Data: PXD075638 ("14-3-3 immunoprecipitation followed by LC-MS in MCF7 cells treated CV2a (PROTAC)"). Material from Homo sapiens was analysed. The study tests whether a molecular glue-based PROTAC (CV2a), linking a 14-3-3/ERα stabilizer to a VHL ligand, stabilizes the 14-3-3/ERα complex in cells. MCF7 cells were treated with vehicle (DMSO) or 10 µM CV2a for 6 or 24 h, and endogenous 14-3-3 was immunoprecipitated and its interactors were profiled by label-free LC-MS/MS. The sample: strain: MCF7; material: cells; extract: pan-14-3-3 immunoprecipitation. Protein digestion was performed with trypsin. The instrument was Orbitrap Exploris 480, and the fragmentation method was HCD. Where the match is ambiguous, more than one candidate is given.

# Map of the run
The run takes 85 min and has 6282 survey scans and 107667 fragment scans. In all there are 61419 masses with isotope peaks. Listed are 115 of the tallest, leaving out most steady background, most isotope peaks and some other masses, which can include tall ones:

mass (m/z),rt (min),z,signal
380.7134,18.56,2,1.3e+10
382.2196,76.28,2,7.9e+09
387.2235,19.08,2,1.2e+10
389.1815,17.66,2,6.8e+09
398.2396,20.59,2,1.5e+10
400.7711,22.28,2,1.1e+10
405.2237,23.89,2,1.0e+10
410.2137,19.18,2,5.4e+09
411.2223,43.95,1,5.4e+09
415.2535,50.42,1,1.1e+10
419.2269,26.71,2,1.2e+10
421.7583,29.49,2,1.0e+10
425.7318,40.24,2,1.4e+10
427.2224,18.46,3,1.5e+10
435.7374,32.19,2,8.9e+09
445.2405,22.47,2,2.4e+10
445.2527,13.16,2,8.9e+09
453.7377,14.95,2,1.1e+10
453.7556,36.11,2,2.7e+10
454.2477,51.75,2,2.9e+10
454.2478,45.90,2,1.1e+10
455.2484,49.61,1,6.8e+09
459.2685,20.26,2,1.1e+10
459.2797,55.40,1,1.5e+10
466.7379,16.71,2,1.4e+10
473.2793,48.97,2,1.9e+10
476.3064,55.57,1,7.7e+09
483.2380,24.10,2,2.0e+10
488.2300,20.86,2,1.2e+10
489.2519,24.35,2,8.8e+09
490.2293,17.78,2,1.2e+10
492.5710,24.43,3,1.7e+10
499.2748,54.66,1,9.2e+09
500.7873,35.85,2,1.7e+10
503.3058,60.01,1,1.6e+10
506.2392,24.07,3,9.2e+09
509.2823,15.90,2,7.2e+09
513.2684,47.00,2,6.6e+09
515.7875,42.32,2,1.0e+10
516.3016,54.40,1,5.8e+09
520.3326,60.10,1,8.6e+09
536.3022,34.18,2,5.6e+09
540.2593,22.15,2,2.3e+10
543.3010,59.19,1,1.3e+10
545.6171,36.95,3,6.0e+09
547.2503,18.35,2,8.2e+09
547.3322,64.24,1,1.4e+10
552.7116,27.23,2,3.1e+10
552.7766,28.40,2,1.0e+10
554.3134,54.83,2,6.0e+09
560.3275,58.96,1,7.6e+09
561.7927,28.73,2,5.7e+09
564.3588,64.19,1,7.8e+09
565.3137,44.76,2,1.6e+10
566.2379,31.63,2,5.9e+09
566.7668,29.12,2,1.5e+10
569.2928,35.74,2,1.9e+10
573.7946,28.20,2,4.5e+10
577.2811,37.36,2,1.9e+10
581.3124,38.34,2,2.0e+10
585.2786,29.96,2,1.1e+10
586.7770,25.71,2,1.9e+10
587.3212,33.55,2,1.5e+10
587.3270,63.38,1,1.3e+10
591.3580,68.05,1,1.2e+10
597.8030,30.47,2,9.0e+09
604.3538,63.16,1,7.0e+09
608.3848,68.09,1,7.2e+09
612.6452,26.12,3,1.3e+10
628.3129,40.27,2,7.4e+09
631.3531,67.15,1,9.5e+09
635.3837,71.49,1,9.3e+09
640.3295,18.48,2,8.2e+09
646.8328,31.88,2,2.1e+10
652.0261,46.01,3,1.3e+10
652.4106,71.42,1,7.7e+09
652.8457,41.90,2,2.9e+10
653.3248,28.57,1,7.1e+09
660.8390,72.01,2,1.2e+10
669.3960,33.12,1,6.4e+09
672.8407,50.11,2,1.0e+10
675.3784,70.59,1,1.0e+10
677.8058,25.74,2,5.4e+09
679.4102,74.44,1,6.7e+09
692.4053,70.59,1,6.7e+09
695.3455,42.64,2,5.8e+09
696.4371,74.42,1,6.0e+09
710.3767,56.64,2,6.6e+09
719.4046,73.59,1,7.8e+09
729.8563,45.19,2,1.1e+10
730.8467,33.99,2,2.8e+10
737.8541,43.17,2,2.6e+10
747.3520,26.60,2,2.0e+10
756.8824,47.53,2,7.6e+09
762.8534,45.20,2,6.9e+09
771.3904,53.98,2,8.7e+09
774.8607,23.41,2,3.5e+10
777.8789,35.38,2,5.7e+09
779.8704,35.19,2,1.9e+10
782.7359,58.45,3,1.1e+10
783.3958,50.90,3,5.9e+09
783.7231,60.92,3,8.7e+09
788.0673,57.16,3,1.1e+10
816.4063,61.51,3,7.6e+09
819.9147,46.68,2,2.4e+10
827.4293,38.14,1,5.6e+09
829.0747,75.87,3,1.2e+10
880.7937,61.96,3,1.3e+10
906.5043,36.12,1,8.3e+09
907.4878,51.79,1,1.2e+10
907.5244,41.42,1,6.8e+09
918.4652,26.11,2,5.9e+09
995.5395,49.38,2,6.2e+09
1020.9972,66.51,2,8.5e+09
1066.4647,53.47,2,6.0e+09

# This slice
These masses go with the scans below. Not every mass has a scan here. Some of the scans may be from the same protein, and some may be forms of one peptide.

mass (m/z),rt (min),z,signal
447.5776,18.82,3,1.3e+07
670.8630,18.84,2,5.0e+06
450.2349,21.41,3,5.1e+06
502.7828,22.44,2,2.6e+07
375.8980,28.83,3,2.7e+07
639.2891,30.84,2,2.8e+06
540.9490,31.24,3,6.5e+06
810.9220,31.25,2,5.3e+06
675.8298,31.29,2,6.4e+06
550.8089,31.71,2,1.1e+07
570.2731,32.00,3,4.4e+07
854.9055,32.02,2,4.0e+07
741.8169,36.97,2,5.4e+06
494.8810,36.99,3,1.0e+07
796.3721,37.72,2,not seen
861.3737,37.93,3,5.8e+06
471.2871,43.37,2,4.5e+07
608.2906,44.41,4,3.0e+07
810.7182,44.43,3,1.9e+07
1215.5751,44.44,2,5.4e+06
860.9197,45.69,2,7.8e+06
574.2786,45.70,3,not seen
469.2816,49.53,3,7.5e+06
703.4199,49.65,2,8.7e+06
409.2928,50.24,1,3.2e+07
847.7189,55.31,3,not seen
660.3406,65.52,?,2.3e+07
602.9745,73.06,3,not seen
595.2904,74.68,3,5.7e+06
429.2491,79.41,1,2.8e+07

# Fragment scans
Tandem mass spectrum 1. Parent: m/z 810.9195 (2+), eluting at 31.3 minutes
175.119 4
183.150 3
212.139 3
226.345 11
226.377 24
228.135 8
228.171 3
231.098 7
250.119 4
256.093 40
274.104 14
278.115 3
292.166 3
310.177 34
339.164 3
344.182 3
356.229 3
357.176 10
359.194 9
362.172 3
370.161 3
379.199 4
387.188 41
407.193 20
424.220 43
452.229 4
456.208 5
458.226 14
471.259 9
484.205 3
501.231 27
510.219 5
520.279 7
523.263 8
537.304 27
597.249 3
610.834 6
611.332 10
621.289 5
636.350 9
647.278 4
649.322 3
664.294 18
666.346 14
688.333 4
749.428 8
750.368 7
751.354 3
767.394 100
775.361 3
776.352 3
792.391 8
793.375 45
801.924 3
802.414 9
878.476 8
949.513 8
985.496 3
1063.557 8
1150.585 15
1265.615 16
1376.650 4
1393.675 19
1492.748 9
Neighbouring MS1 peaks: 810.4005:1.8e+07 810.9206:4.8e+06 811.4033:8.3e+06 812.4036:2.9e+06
Ion assignments: y1 (175.119) | y3 (452.229) | y4 (523.263) | y5 (636.350) | y6 (749.428) | y7 (878.476) | y8 (949.513) | y9 (1063.557) | y10 (1150.585) | y11 (1265.615) | y12 (1393.675) | y13 (1492.748) | b2 (228.171) | b3 (356.229) | b4 (471.259) | b9 (985.496) | y12-NH3 (1376.650) | y12-H2O^2 (688.333) | p-H2O^2 (801.924) | p-NH3^2 (802.414)
Ranked matches:
1) KVQDSNAEILANYR	very strong, 99%

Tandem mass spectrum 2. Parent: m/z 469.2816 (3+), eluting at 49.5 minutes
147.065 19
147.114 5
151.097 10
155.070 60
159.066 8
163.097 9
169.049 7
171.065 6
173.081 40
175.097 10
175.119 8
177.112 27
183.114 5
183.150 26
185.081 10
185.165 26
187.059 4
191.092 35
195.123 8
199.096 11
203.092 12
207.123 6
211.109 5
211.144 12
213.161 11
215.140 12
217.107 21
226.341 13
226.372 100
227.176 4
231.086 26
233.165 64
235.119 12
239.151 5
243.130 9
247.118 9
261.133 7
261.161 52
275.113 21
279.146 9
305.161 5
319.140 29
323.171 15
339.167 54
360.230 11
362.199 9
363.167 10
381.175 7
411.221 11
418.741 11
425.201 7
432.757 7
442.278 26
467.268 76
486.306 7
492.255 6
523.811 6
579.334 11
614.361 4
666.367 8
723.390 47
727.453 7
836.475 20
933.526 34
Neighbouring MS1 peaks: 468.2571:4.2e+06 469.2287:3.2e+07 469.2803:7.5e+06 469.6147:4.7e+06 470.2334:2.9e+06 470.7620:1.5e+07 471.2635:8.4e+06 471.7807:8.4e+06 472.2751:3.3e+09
Ion assignments: y1 (175.119) | y4 (442.278) | y5 (579.334) | y6 (666.367) | y7 (723.390) | y7^2 (362.199) | y8 (836.475) | y8^2 (418.741) | y9 (933.526) | y9^2 (467.268) | y10^2 (523.811) | b2 (261.161) | b3 (360.230) | a2 (233.165) | int(PLGSH) (492.255)
Ranked matches:
1) FLVIPLGSHPVAR	very strong, 99%

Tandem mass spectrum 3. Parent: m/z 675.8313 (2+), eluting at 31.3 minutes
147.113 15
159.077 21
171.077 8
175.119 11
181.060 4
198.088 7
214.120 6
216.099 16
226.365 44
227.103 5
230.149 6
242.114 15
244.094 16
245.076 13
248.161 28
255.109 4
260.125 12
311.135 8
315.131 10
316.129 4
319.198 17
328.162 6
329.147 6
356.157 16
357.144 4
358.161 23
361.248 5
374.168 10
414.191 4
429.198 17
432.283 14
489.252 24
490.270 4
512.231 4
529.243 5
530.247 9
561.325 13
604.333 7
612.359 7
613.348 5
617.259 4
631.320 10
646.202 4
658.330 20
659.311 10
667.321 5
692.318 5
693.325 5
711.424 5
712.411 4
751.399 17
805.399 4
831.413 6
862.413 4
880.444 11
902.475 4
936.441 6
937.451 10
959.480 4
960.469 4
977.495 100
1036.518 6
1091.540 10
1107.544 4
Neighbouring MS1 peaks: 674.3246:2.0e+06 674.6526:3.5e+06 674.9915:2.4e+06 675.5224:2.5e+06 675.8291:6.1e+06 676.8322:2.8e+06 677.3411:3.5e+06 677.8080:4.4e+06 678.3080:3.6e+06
Ion assignments: y1 (147.113) | y3 (361.248) | y5 (604.333) | y6 (751.399) | y7 (880.444) | y8 (977.495) | y8^2 (489.252) | y9 (1091.540) | b2 (159.077) | b3 (260.125) | b4 (374.168) | y8-H2O (959.480) | y8-NH3 (960.469) | b3-H2O (242.114) | b4-H2O (356.157) | b4-NH3 (357.144) | p-NH3^2 (667.321) | int(PEFNE) (617.259)
Ranked matches:
1) TGTNPEFNETLK	very strong, 98%

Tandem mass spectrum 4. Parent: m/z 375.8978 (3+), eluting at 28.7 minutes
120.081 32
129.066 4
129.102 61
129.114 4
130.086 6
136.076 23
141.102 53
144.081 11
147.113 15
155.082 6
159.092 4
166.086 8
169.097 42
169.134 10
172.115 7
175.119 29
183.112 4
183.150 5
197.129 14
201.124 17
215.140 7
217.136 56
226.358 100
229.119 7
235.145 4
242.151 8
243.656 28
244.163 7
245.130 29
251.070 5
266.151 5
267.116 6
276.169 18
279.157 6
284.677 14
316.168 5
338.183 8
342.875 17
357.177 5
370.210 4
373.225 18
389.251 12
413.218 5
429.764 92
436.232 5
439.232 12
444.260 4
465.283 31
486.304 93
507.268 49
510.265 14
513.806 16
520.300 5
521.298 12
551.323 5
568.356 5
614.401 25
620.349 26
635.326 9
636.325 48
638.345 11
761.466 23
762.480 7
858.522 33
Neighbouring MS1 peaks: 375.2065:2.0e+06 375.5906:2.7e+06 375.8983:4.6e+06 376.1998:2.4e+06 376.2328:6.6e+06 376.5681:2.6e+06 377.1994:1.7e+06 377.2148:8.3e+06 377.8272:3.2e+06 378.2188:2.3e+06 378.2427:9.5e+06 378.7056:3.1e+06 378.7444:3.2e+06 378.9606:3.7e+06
Ion assignments: y1 (175.119) | y2 (276.169) | y3 (389.251) | y4 (486.304) | y4^2 (243.656) | y5 (614.401) | y6 (761.466) | y7 (858.522) | y7^2 (429.764) | y8^2 (465.283) | y9^2 (513.806) | y9^3 (342.875) | b2 (197.129) | y4-NH3^2 (235.145) | a2 (169.134) | int(PAP) (266.151) | int(APF) (316.168) | int(PFK) (373.225) | int(PAPF) (413.218) | int(APFK) (444.260) | immonium F (120.081) | immonium R (129.114)
Ranked matches:
1) VPAPFKPITR	very strong, 99%

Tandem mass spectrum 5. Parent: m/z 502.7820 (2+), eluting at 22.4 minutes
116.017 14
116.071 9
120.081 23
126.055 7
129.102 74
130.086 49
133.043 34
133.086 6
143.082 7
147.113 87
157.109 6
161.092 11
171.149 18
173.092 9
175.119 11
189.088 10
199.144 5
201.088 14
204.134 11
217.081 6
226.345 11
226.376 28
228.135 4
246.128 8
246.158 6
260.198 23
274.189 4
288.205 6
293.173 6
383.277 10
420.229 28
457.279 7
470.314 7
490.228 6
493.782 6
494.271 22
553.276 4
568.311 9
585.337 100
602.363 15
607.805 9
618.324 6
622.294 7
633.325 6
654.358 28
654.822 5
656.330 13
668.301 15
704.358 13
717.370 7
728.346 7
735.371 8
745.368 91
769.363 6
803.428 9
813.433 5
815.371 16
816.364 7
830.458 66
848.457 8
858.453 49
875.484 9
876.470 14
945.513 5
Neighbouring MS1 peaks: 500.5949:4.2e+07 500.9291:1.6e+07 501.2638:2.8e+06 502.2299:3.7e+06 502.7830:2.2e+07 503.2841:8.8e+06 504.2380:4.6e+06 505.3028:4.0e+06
Ion assignments: y1 (147.113) | y2 (260.198) | y3 (420.229) | y5 (622.294) | y6 (735.371) | y7 (848.457) | b3 (383.277) | b4 (470.314) | b5 (585.337) | b5^2 (293.173) | b6 (745.368) | b7 (858.453) | y1-H2O (129.102) | y1-NH3 (130.086) | b5-NH3 (568.311) | b6-NH3 (728.346) | a6 (717.370) | a7 (830.458) | p-H2O^2 (493.782) | p-NH3^2 (494.271) | immonium C(cam) (133.043)
Ranked matches:
1) RLLSDC[+57.0215]LK	very strong, 99%

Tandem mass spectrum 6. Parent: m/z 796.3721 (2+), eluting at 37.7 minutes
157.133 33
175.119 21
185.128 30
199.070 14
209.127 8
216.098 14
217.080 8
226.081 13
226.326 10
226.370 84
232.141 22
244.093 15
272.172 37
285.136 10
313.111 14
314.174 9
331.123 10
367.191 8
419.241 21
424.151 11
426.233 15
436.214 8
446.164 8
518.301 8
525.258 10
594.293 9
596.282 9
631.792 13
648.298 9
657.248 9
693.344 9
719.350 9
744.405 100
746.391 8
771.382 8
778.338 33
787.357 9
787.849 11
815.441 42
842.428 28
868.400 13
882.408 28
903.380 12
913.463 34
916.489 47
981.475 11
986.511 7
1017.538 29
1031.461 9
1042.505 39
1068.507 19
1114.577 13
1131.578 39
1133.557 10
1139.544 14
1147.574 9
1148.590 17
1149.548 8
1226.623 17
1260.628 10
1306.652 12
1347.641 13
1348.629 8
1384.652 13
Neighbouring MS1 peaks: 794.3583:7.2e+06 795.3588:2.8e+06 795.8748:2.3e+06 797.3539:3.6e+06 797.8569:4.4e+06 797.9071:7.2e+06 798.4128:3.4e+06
Ion assignments: y1 (175.119) | y2 (272.172) | y3 (419.241) | y6 (744.405) | y7 (815.441) | y8 (916.489) | y9 (1017.538) | y10 (1131.578) | y11 (1260.628) | y12 (1347.641) | b2 (244.093) | b3 (331.123) | b2-H2O (226.081) | b3-H2O (313.111) | b6-H2O (657.248) | a2 (216.098) | p-NH3^2 (787.357)
Ranked matches:
1) ENSENTTAPEVFPR with an M+1 precursor	very strong, 99%

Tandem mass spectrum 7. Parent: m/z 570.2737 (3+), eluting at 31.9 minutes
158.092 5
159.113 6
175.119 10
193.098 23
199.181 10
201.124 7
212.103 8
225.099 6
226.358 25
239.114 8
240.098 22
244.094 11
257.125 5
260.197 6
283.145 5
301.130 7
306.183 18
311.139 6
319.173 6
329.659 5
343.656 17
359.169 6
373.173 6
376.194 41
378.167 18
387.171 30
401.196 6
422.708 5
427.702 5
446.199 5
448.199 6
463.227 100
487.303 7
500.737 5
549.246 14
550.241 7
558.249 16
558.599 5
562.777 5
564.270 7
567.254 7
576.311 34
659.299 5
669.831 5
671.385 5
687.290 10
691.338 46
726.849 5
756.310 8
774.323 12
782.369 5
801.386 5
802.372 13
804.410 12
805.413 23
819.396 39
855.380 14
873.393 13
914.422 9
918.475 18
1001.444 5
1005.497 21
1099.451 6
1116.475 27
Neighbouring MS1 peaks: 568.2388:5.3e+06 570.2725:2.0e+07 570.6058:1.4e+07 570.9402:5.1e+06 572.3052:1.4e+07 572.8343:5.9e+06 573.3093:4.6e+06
Ion assignments: y1 (175.119) | y3 (319.173) | y4 (376.194) | y5 (463.227) | y6 (576.311) | y7 (691.338) | y8 (819.396) | y10 (1005.497) | y13^2 (726.849) | b2 (257.125) | b4 (567.254) | y1-NH3 (158.092) | y4-NH3 (359.169) | y5-NH3 (446.199) | y8-H2O (801.386) | y8-NH3 (802.372) | y8-H2O^2 (401.196) | y11-H2O^2 (562.777) | y14-NH3^2 (782.369) | b2-H2O (239.114) | b2-NH3 (240.098) | b3-NH3 (387.171) | b4-H2O (549.246) | b5-NH3 (687.290) | b5-H2O^2 (343.656) | b6-NH3 (774.323) | b7-NH3 (873.393) | b8-NH3 (1001.444) | b8-H2O^2 (500.737) | b9-NH3 (1116.475) | b9-H2O^2 (558.249) | p-H2O^3 (564.270) | int(LS) (201.124) | int(HS) (225.099) | int(QD) (244.094) | int(FY-CO) (283.145) | int(YH) (301.130) | int(FY) (311.139) | int(DLSG) (373.173) | int(FYH) (448.199)
Ranked matches:
1) QQFYHSVQDLSGGSR	very strong, 99%

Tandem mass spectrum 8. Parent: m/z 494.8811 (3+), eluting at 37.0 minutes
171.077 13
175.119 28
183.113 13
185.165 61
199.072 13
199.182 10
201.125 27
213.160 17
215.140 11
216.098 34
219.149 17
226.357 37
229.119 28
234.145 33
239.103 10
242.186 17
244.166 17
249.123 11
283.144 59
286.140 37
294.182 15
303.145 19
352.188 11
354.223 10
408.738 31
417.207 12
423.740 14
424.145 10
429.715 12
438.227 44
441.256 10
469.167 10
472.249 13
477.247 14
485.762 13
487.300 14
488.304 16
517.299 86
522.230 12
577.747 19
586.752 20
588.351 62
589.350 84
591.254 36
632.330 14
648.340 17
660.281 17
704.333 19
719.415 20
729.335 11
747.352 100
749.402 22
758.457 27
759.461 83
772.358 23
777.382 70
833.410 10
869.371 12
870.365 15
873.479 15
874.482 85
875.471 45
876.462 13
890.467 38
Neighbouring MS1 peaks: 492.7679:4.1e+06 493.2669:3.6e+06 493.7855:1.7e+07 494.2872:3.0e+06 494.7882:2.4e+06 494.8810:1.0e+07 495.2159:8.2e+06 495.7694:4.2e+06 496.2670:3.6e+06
Ion assignments: y2 (303.145) | y6 (591.254) | y7 (704.333) | y10^2 (522.230) | y11^2 (586.752) | y12^2 (660.281) | y11-H2O^2 (577.747) | a2 (283.144)
Ranked matches:
1) YFESDHLGSGSHF	strong, 90%

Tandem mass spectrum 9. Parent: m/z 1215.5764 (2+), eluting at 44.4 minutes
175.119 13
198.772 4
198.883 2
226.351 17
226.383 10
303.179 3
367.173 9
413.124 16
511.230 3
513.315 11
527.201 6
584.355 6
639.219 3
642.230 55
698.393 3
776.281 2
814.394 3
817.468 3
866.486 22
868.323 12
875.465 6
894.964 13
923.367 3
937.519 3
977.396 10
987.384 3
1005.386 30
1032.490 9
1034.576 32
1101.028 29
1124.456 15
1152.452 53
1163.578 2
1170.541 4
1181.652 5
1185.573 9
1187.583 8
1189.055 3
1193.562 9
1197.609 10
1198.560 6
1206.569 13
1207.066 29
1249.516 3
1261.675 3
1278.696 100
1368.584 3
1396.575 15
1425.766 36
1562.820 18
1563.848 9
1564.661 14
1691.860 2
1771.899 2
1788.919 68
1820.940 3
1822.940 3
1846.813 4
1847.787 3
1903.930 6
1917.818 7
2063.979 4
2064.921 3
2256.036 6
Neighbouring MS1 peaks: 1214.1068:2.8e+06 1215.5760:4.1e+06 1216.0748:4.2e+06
Ion assignments: y1 (175.119) | y2 (303.179) | y4 (513.315) | y5 (584.355) | y6 (698.393) | y8 (866.486) | y9 (937.519) | y10 (1034.576) | y11 (1181.652) | y12 (1278.696) | y13 (1425.766) | y14 (1562.820) | y15 (1691.860) | y16 (1788.919) | y16^2 (894.964) | y17 (1903.930) | y18 (2063.979) | y18^2 (1032.490) | y19^2 (1101.028) | b3 (367.173) | b4 (527.201) | b5 (642.230) | b7 (868.323) | b8 (1005.386) | b9 (1152.452) | b10 (1249.516) | b11 (1396.575) | b13 (1564.661) | b16 (1846.813) | b17 (1917.818) | b20 (2256.036) | y12-NH3 (1261.675) | y16-NH3 (1771.899) | b8-H2O (987.384) | a8 (977.396) | a9 (1124.456) | a11 (1368.584) | p-H2O^2 (1206.569) | p-NH3^2 (1207.066) | int(HC[+57.0215]D) (413.124) | int(PEHF) (511.230)
Ranked matches:
1) TQHC[+57.0215]DPEHFPFPAPANAPLQR	very strong, 99%

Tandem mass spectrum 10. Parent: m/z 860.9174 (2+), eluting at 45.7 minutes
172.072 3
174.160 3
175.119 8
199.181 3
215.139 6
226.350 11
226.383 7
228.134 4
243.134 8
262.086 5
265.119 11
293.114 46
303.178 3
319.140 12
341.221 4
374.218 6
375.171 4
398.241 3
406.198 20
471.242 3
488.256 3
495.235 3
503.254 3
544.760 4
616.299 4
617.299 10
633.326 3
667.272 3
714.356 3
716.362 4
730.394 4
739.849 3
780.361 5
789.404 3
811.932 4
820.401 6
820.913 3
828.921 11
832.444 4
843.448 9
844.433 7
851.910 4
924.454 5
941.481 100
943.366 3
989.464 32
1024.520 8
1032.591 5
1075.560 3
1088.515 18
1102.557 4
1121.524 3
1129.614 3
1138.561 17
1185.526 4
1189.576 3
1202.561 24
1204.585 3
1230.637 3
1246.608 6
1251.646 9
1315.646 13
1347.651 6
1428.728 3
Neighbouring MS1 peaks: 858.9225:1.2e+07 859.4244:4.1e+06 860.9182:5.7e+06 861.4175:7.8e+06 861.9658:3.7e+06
Ion assignments: y1 (175.119) | y8 (989.464) | y8^2 (495.235) | y9 (1102.557) | y10 (1189.576) | y11 (1246.608) | y12 (1347.651) | y13^2 (739.849) | b2 (243.134) | b7-H2O (714.356) | a2 (215.139) | p-H2O^2 (851.910)
Ranked matches:
1) ELMTGSLPYSHIGC[+57.0215]R	very strong, 99%

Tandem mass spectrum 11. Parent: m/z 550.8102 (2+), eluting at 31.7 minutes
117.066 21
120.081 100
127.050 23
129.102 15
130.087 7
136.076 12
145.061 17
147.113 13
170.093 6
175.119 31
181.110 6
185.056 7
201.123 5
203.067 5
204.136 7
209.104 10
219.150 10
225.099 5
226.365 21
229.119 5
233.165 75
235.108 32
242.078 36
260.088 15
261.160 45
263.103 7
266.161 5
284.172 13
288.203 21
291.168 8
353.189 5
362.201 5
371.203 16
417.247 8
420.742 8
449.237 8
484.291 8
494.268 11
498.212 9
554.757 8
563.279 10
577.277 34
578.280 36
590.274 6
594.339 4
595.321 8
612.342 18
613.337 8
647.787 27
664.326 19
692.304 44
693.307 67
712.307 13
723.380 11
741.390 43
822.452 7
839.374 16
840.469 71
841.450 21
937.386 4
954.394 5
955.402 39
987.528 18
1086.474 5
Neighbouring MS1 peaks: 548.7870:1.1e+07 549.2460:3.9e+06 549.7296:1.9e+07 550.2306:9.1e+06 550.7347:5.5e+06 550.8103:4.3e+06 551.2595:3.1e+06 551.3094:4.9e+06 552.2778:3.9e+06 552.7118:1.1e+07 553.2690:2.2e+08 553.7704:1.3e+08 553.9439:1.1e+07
Ion assignments: y1 (147.113) | y2 (284.172) | y3 (371.203) | y4 (484.291) | y5 (612.342) | y6 (741.390) | y7 (840.469) | y8 (987.528) | y8^2 (494.268) | b2 (261.160) | y1-H2O (129.102) | y1-NH3 (130.087) | y2-H2O (266.161) | y3-H2O (353.189) | y5-H2O (594.339) | y5-NH3 (595.321) | y6-H2O (723.380) | y7-H2O (822.452) | a2 (233.165) | immonium F (120.081)
Ranked matches:
1) LFVEQLSHK	very strong, 99%
Probable co-eluting peptide: GSDFDC[+57.0215]ELR, 2+, precursor 549.73. Ions: b2 (145.061) | y1 (175.119) | b3 (260.088) | y2 (288.203) | y3 (417.247) | y4 (577.277) | y5 (692.304) | y6 (839.374) | y7 (954.394)

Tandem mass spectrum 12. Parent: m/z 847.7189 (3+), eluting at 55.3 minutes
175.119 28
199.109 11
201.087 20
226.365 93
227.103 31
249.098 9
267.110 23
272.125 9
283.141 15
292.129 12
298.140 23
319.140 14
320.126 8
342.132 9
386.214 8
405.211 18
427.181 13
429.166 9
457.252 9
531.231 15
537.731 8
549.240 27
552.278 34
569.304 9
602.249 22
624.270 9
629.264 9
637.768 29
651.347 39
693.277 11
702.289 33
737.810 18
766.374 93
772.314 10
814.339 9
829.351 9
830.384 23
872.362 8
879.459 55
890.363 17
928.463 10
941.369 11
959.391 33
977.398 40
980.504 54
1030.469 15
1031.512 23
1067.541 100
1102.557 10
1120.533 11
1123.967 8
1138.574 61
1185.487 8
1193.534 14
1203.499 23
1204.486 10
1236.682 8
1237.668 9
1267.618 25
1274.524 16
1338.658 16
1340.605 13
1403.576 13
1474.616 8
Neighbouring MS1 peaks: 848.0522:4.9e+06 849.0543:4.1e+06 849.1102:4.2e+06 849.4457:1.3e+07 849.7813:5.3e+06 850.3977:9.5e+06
Ion assignments: y1 (175.119) | y3 (405.211) | y4 (552.278) | y5 (651.347) | y6 (766.374) | y7 (879.459) | y8 (980.504) | y9 (1067.541) | y10 (1138.574) | y11 (1267.618) | y12 (1338.658) | b2 (267.110) | b5 (549.240) | b8 (890.363) | b9 (977.398) | b10^2 (537.731) | b11 (1203.499) | b11^2 (602.249) | b12 (1274.524) | b12^2 (637.768) | b13 (1403.576) | b13^2 (702.289) | b14 (1474.616) | b14^2 (737.810) | b2-H2O (249.098) | b5-H2O (531.231) | b6-NH3 (629.264) | b8-H2O (872.362) | b9-H2O (959.391) | b11-H2O (1185.487) | b13-H2O^2 (693.277) | b15-H2O^2 (772.314) | int(PE-CO) (199.109) | int(EA) (201.087) | int(PE) (227.103) | int(AEA) (272.125) | int(PGQ) (283.141) | int(PEA) (298.140) | int(PED) (342.132) | int(PEAE) (427.181)
Ranked matches:
1) EHPGQPEDSPEAEASTLDVFTER	very strong, 99%

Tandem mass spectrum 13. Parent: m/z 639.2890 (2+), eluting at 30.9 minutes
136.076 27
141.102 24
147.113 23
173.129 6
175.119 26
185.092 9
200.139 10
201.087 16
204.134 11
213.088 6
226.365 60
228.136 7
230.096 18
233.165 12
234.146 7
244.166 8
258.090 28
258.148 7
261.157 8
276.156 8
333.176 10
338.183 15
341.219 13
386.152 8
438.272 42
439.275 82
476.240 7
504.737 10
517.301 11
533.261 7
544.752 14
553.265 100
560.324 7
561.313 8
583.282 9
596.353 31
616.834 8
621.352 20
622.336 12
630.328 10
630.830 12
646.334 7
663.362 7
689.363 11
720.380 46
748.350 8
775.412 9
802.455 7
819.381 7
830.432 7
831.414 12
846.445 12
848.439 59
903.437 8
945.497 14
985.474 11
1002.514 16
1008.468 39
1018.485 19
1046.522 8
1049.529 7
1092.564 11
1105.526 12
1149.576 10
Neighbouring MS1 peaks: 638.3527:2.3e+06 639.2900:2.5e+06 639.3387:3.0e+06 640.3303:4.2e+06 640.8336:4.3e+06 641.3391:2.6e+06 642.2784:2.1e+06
Ion assignments: y1 (175.119) | y5 (663.362) | y6 (720.380) | y7 (848.439) | y8 (1008.468) | y8^2 (504.737) | y9 (1105.526) | y9^2 (553.265) | y5-NH3 (646.334) | y7-NH3 (831.414) | y9-NH3^2 (544.752) | int(PC[+57.0215]Q) (386.152)
Ranked matches:
1) GDPC[+57.0215]QGNNFLR	very strong, 99%

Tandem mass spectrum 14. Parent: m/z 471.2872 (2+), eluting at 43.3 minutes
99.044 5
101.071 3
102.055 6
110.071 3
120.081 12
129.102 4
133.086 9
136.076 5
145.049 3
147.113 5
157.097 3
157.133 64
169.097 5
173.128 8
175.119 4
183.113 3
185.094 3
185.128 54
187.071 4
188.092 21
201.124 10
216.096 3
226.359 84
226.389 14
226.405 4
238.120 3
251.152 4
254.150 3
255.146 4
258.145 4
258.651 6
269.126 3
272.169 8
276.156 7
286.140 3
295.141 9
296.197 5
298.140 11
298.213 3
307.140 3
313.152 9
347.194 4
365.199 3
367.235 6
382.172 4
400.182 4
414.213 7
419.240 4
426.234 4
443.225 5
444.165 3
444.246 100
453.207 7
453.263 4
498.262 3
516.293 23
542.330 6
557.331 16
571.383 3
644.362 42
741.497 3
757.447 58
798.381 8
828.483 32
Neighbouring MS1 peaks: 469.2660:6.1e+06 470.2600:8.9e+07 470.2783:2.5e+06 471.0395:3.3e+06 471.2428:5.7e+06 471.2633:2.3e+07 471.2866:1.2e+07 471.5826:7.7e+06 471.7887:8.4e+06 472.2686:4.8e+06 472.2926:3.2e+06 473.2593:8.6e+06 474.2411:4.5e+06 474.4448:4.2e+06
Ion assignments: y1 (147.113) | y2 (276.156) | y3 (347.194) | y4 (444.246) | y5 (557.331) | y6 (644.362) | y7 (757.447) | y8 (828.483) | b2 (185.128) | b3 (298.213) | y1-H2O (129.102) | y2-H2O (258.145) | y4-H2O (426.234) | b4-H2O (367.235) | a2 (157.133) | int(PA) (169.097) | int(LS-CO) (173.128) | int(LS-H2O) (183.113) | int(LS) (201.124) | int(PAE) (298.140) | immonium E (102.055)
Ranked matches:
1) LALSIPAEK	very strong, 99%

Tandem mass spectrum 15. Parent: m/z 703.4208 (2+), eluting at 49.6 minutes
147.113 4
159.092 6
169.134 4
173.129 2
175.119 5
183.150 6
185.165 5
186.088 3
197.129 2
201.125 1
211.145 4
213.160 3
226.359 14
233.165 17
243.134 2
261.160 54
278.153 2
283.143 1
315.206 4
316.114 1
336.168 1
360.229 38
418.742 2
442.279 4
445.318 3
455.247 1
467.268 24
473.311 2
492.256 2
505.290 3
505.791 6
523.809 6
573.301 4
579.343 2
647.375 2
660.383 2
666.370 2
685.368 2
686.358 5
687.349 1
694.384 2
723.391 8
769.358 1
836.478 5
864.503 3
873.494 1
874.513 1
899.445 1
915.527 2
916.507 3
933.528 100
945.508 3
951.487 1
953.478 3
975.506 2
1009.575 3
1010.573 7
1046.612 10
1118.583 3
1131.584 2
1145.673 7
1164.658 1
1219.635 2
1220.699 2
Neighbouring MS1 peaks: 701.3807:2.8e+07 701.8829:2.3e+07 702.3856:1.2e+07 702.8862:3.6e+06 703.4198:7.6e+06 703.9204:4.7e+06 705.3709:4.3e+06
Same neutral mass as scan 2, in a different charge state and at about the same time. Recurring here: that scan's y5, y6, y7, y8, y8^2, y9, y9^2 and y10^2.
Ion assignments: y1 (175.119) | y4 (442.279) | y5 (579.343) | y6 (666.370) | y7 (723.391) | y8 (836.478) | y8^2 (418.742) | y9 (933.528) | y9^2 (467.268) | y10 (1046.612) | y10^2 (523.809) | y11 (1145.673) | b2 (261.160) | b3 (360.229) | b4 (473.311) | y9-NH3 (916.507) | a2 (233.165) | a4 (445.318) | int(PV-CO) (169.134) | int(IP-CO) (183.150) | int(LV-CO) (185.165) | int(PV) (197.129) | int(IP) (211.145) | int(LV) (213.160) | int(PLGSH) (492.256)
Ranked matches:
1) FLVIPLGSHPVAR	very strong, 99%

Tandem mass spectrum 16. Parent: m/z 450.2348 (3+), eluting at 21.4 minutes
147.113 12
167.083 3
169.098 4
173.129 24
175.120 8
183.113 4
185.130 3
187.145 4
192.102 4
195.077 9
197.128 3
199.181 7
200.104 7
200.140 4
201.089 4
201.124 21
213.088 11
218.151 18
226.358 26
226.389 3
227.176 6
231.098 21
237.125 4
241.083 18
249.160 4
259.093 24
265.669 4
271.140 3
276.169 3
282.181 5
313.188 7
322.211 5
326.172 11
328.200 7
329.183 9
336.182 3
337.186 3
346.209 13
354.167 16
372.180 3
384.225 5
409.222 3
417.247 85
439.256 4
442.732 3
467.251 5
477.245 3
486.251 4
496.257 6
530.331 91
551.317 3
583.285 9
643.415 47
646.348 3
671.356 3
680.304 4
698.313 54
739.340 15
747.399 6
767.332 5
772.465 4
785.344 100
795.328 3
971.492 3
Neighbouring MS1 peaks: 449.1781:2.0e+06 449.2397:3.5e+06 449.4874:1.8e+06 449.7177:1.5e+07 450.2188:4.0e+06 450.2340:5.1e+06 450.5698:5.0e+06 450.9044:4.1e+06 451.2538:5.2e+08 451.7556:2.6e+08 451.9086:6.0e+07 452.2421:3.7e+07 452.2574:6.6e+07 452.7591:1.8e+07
Ion assignments: y1 (175.120) | y2 (276.169) | y5 (646.348) | y6 (747.399) | y7^2 (442.732) | y8 (971.492) | y8^2 (486.251) | y8-H2O^2 (477.245) | a2 (237.125)
Ranked matches:
1) YTISHTQLETR	strong, 90%

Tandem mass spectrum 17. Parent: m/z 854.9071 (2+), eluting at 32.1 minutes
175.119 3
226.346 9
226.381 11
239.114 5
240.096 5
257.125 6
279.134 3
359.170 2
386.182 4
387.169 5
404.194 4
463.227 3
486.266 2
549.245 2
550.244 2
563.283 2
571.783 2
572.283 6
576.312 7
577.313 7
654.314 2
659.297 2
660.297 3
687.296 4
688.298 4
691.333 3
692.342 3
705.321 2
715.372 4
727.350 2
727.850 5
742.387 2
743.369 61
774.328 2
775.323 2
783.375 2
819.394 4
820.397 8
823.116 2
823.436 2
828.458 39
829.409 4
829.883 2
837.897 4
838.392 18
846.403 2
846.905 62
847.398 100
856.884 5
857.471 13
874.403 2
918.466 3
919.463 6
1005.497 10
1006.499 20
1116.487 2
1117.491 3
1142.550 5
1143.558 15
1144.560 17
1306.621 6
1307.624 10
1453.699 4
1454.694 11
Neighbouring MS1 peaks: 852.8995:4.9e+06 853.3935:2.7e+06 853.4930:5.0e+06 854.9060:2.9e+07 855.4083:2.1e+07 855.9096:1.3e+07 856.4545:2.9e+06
The same neutral mass as scan 7, in a different charge state and at about the same time. Recurring here: scan 7's b2, y1, y5, y6, y7, y8 and y10.
Ion assignments: y1 (175.119) | y5 (463.227) | y6 (576.312) | y7 (691.333) | y8 (819.394) | y9 (918.466) | y10 (1005.497) | y11 (1142.550) | y11^2 (571.783) | b2 (257.125) | b3 (404.194) | y4-NH3 (359.170) | b2-H2O (239.114) | b2-NH3 (240.096) | b3-H2O (386.182) | b3-NH3 (387.169) | b4-H2O (549.245) | b5-NH3 (687.296) | b6-NH3 (774.328)
Ranked matches:
1) QQFYHSVQDLSGGSR	strong, 90%

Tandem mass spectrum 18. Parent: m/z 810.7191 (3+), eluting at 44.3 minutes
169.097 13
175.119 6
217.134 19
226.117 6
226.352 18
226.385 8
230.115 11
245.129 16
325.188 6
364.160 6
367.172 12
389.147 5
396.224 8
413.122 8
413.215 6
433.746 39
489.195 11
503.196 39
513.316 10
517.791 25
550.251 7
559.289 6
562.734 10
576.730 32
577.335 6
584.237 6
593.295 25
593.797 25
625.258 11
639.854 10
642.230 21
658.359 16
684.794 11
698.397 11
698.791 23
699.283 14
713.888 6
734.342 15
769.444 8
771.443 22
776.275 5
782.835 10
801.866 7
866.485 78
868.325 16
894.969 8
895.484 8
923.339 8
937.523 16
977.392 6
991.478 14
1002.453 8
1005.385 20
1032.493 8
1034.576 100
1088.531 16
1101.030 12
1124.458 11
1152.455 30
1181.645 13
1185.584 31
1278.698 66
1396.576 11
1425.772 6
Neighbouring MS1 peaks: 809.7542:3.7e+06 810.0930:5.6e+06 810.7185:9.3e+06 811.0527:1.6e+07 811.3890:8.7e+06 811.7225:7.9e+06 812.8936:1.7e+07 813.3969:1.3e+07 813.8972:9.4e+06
Same neutral mass as scan 9, at another charge and at about the same time. Shared peaks include scan 9's y9, y10, y11, y12, y13, y16^2, y18^2 and y19^2.
Ion assignments: y1 (175.119) | y4 (513.316) | y6 (698.397) | y8 (866.485) | y8^2 (433.746) | y9 (937.523) | y10 (1034.576) | y10^2 (517.791) | y11 (1181.645) | y12 (1278.698) | y12^2 (639.854) | y13 (1425.772) | y16^2 (894.969) | y18^2 (1032.493) | y19^2 (1101.030) | b2 (230.115) | b3 (367.172) | b5 (642.230) | b7 (868.325) | b8 (1005.385) | b8^2 (503.196) | b9 (1152.455) | b9^2 (576.730) | b10^2 (625.258) | b11 (1396.576) | b11^2 (698.791) | b13^2 (782.835) | a8 (977.392) | a9 (1124.458) | int(PA) (169.097) | int(FP-CO) (217.134) | int(FP) (245.129) | int(PEH) (364.160) | int(NAPL) (396.224) | int(HC[+57.0215]D) (413.122) | int(PFPA) (413.215)
Ranked matches:
1) TQHC[+57.0215]DPEHFPFPAPANAPLQR	very strong, 99%

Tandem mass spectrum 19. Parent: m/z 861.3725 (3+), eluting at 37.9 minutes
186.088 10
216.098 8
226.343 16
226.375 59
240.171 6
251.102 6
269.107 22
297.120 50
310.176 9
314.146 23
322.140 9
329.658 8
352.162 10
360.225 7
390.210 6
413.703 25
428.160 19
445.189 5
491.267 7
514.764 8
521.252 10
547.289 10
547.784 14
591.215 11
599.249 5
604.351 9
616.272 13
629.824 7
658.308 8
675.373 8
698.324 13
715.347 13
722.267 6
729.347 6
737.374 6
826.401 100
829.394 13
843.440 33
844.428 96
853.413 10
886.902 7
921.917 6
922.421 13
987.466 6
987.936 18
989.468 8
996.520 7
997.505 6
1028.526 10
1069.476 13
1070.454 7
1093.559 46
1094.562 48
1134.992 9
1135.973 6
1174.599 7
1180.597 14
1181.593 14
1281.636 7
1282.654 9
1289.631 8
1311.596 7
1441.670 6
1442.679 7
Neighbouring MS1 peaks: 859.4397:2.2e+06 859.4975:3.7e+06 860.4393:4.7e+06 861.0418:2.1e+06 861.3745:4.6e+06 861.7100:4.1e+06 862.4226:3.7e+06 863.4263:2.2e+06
Ion assignments: y3 (390.210) | y4 (521.252) | y5 (658.308) | y5^2 (329.658) | y6 (729.347) | y7 (826.401) | y7^2 (413.703) | y9 (996.520) | y10 (1093.559) | y10^2 (547.289) | y11 (1180.597) | y12 (1281.636) | y13 (1441.670) | y16^2 (886.902) | y17^2 (922.421) | y18^2 (987.936) | y19^2 (1069.476) | y20^2 (1134.992) | b2 (186.088) | b3 (314.146) | b4 (445.189) | b3-NH3 (297.120) | b4-NH3 (428.160) | b5-NH3 (591.215) | b6-NH3 (722.267) | int(QS) (216.098) | int(HM) (269.107) | y10 isotope (1094.562) | y11 isotope (1181.593) | y13 isotope (1442.679)
Ranked matches:
1) QGQMYMADSQ[+0.9840]C[+57.0215]TSPGIPAHMQSR	strong, 90%

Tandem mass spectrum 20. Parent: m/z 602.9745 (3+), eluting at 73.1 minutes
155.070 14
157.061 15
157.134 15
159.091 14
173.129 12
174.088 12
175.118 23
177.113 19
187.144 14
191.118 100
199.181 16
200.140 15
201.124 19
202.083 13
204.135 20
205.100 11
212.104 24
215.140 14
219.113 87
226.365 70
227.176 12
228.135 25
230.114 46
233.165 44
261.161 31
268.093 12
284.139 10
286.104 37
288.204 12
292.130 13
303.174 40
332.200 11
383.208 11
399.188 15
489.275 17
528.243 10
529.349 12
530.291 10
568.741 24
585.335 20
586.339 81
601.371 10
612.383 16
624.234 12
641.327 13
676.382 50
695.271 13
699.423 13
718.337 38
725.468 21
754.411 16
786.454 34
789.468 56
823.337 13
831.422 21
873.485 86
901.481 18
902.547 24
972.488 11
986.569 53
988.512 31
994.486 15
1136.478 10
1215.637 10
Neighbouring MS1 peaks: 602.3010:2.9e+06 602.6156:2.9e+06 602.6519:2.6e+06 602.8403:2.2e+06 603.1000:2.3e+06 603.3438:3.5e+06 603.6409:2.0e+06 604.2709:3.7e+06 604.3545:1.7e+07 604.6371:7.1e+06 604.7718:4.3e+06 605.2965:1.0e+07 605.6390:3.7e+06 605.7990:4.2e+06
Ion assignments: y4 (528.243) | y5 (641.327) | y6 (754.411) | y7 (901.481) | y8 (988.512) | y10 (1215.637) | b2 (202.083) | a2 (174.088)
Ranked matches:
1) NSEFINLSFLLDHEK with an M+1 precursor	strong, 90%

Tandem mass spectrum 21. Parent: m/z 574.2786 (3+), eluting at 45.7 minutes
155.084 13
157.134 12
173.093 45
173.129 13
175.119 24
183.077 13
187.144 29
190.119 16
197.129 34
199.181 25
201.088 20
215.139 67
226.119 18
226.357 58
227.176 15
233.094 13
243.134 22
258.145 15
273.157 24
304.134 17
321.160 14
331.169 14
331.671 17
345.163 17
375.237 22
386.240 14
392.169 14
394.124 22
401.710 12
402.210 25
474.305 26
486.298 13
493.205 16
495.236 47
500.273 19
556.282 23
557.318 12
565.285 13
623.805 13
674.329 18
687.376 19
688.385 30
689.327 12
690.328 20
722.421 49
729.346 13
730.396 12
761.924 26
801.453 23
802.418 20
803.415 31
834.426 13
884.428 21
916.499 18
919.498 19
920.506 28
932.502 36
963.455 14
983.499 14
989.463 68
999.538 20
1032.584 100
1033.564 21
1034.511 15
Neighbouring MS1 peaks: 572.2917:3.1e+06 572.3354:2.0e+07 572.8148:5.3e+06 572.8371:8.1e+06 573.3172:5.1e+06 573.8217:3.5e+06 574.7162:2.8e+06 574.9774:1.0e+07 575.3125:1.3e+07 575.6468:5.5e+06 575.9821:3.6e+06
Same neutral mass as scan 10, at another charge and at about the same time. Recurring here: that scan's b2, y1, y8 and y8^2.
Ion assignments: y1 (175.119) | y3 (392.169) | y6 (729.346) | y8 (989.463) | y8^2 (495.236) | y11^2 (623.805) | y12^2 (674.329) | b2 (243.134) | a2 (215.139)
Ranked matches:
1) ELMTGSLPYSHIGC[+57.0215]R	very strong, 99%

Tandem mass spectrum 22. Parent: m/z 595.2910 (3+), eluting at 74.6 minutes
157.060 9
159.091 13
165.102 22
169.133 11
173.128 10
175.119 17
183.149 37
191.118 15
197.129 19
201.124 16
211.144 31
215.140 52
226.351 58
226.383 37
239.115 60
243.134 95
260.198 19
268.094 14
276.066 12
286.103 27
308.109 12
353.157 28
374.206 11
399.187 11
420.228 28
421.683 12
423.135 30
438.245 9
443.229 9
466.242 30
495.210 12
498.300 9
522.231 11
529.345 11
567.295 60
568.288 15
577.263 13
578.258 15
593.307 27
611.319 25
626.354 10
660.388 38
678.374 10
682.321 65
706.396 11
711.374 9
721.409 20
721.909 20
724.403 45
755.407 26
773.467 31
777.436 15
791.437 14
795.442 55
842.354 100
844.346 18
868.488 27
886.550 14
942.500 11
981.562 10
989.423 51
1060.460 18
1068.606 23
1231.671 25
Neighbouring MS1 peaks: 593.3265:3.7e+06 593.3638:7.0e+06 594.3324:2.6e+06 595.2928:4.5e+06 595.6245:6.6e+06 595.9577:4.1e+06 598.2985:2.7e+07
Ion assignments: y2 (260.198) | y3 (420.228) | y4 (567.295) | y5 (682.321) | y6 (842.354) | y6^2 (421.683) | y7 (989.423) | y7^2 (495.210) | y8 (1060.460) | b5 (611.319) | b6 (724.403) | b7 (795.442) | b8 (942.500) | b5-H2O (593.307) | b6-H2O (706.396) | b7-H2O (777.436) | int(FC[+57.0215]D) (423.135)
Ranked matches:
1) KTFFSLAFC[+57.0215]DFC[+57.0215]LK	very strong, 99%
Probable co-eluting peptide: IEVPLYSLLEQTHLK, 3+, precursor 595.01. Ions: b2 (243.134) | y6 (755.407) | y7 (868.488) | y9 (1068.606) | y10 (1231.671)

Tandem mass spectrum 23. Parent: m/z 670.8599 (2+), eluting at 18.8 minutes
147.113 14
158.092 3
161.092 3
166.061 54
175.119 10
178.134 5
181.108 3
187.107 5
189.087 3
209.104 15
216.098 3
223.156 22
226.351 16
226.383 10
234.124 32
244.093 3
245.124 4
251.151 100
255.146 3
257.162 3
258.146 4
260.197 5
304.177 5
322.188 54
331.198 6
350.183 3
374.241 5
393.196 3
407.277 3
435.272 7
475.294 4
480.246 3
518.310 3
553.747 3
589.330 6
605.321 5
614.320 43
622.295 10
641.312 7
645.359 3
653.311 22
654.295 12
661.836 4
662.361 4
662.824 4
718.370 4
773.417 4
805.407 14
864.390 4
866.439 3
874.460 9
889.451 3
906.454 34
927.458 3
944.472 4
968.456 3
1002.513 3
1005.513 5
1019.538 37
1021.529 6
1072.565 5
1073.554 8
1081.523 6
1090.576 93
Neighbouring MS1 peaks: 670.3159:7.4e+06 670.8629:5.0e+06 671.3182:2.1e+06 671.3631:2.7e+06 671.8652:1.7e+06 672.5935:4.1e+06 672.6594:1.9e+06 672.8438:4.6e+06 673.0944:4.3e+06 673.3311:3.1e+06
Ion assignments: y1 (147.113) | y2 (260.197) | y3 (374.241) | y5 (589.330) | y6 (718.370) | y7 (805.407) | y8 (906.454) | y9 (1019.538) | y10 (1090.576) | y11^2 (614.320) | b2 (251.151) | b3 (322.188) | b4 (435.272) | b8 (866.439) | b10 (1081.523) | y9-NH3 (1002.513) | y10-H2O (1072.565) | y10-NH3 (1073.554) | y11-H2O^2 (605.321) | b3-H2O (304.177) | b5-H2O (518.310) | a2 (223.156) | a4 (407.277) | int(TS-CO) (161.092) | int(HA-CO) (181.108) | int(TS) (189.087) | int(HA) (209.104) | int(NT) (216.098) | int(EN) (244.093)
Ranked matches:
1) IHALTSENTNLK	very strong, 99%

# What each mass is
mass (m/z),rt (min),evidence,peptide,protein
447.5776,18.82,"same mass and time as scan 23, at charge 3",IHALTSENTNLK,UACA
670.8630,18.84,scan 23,IHALTSENTNLK,UACA
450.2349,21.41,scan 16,YTISHTQLETR,SYTL5
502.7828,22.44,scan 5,RLLSDC[+57.0215]LK,ARAF
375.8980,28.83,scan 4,VPAPFKPITR,MRPL16
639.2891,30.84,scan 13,GDPC[+57.0215]QGNNFLR,PAN2
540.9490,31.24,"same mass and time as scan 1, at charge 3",KVQDSNAEILANYR,UACA
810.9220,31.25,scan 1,KVQDSNAEILANYR,UACA
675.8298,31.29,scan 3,TGTNPEFNETLK,SYTL5
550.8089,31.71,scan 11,LFVEQLSHK,PACS2
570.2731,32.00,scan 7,QQFYHSVQDLSGGSR,ARAF
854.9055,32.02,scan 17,QQFYHSVQDLSGGSR,ARAF
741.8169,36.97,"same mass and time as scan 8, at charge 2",YFESDHLGSGSHF,UACA
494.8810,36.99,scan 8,YFESDHLGSGSHF,UACA
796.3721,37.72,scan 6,ENSENTTAPEVFPR with an M+1 precursor,LNX1
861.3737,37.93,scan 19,QGQMYMADSQ[+0.9840]C[+57.0215]TSPGIPAHMQSR,UACA
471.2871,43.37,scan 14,LALSIPAEK,UACA
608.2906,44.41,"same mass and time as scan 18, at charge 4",TQHC[+57.0215]DPEHFPFPAPANAPLQR,ARAF
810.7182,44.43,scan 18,TQHC[+57.0215]DPEHFPFPAPANAPLQR,ARAF
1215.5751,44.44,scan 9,TQHC[+57.0215]DPEHFPFPAPANAPLQR,ARAF
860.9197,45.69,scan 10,ELMTGSLPYSHIGC[+57.0215]R,ARAF
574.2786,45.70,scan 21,ELMTGSLPYSHIGC[+57.0215]R,ARAF
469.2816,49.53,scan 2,FLVIPLGSHPVAR,PACS2
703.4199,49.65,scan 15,FLVIPLGSHPVAR,PACS2
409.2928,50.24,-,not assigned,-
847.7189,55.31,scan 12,EHPGQPEDSPEAEASTLDVFTER,PACS2
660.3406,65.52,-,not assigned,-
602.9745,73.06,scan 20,NSEFINLSFLLDHEK with an M+1 precursor,SYTL5
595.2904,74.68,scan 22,KTFFSLAFC[+57.0215]DFC[+57.0215]LK,ARAF
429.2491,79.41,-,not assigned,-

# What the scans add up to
- Scans 1, 8, 14, 19 and 23: 5 peptides of Uveal autoantigen with coiled-coil domains and ankyrin repeats (UACA, Q9BZF9). These scans cover residues 375-387, 398-420, 623-631, 841-852 and 941-954 of its 1416 residues.
- Scans 2, 11, 12 and 15: 3 peptides of Phosphofurin acidic cluster sorting protein 2 (PACS2, Q86VP3). These scans cover residues 382-404, 566-574 and 584-596 of its 889 residues.
- Scans 3, 16 and 20: 3 peptides of Synaptotagmin-like protein 5 (SYTL5, Q8TDW5). These scans cover residues 4-18 and 467-489 of its 730 residues.
- Scans 5, 7, 9, 10, 17, 18, 21 and 22: 5 peptides of Serine/threonine-protein kinase A-Raf (ARAF, P10398). These scans cover residues 104-117, 152-166, 189-209, 501-515 and 544-551 of its 606 residues.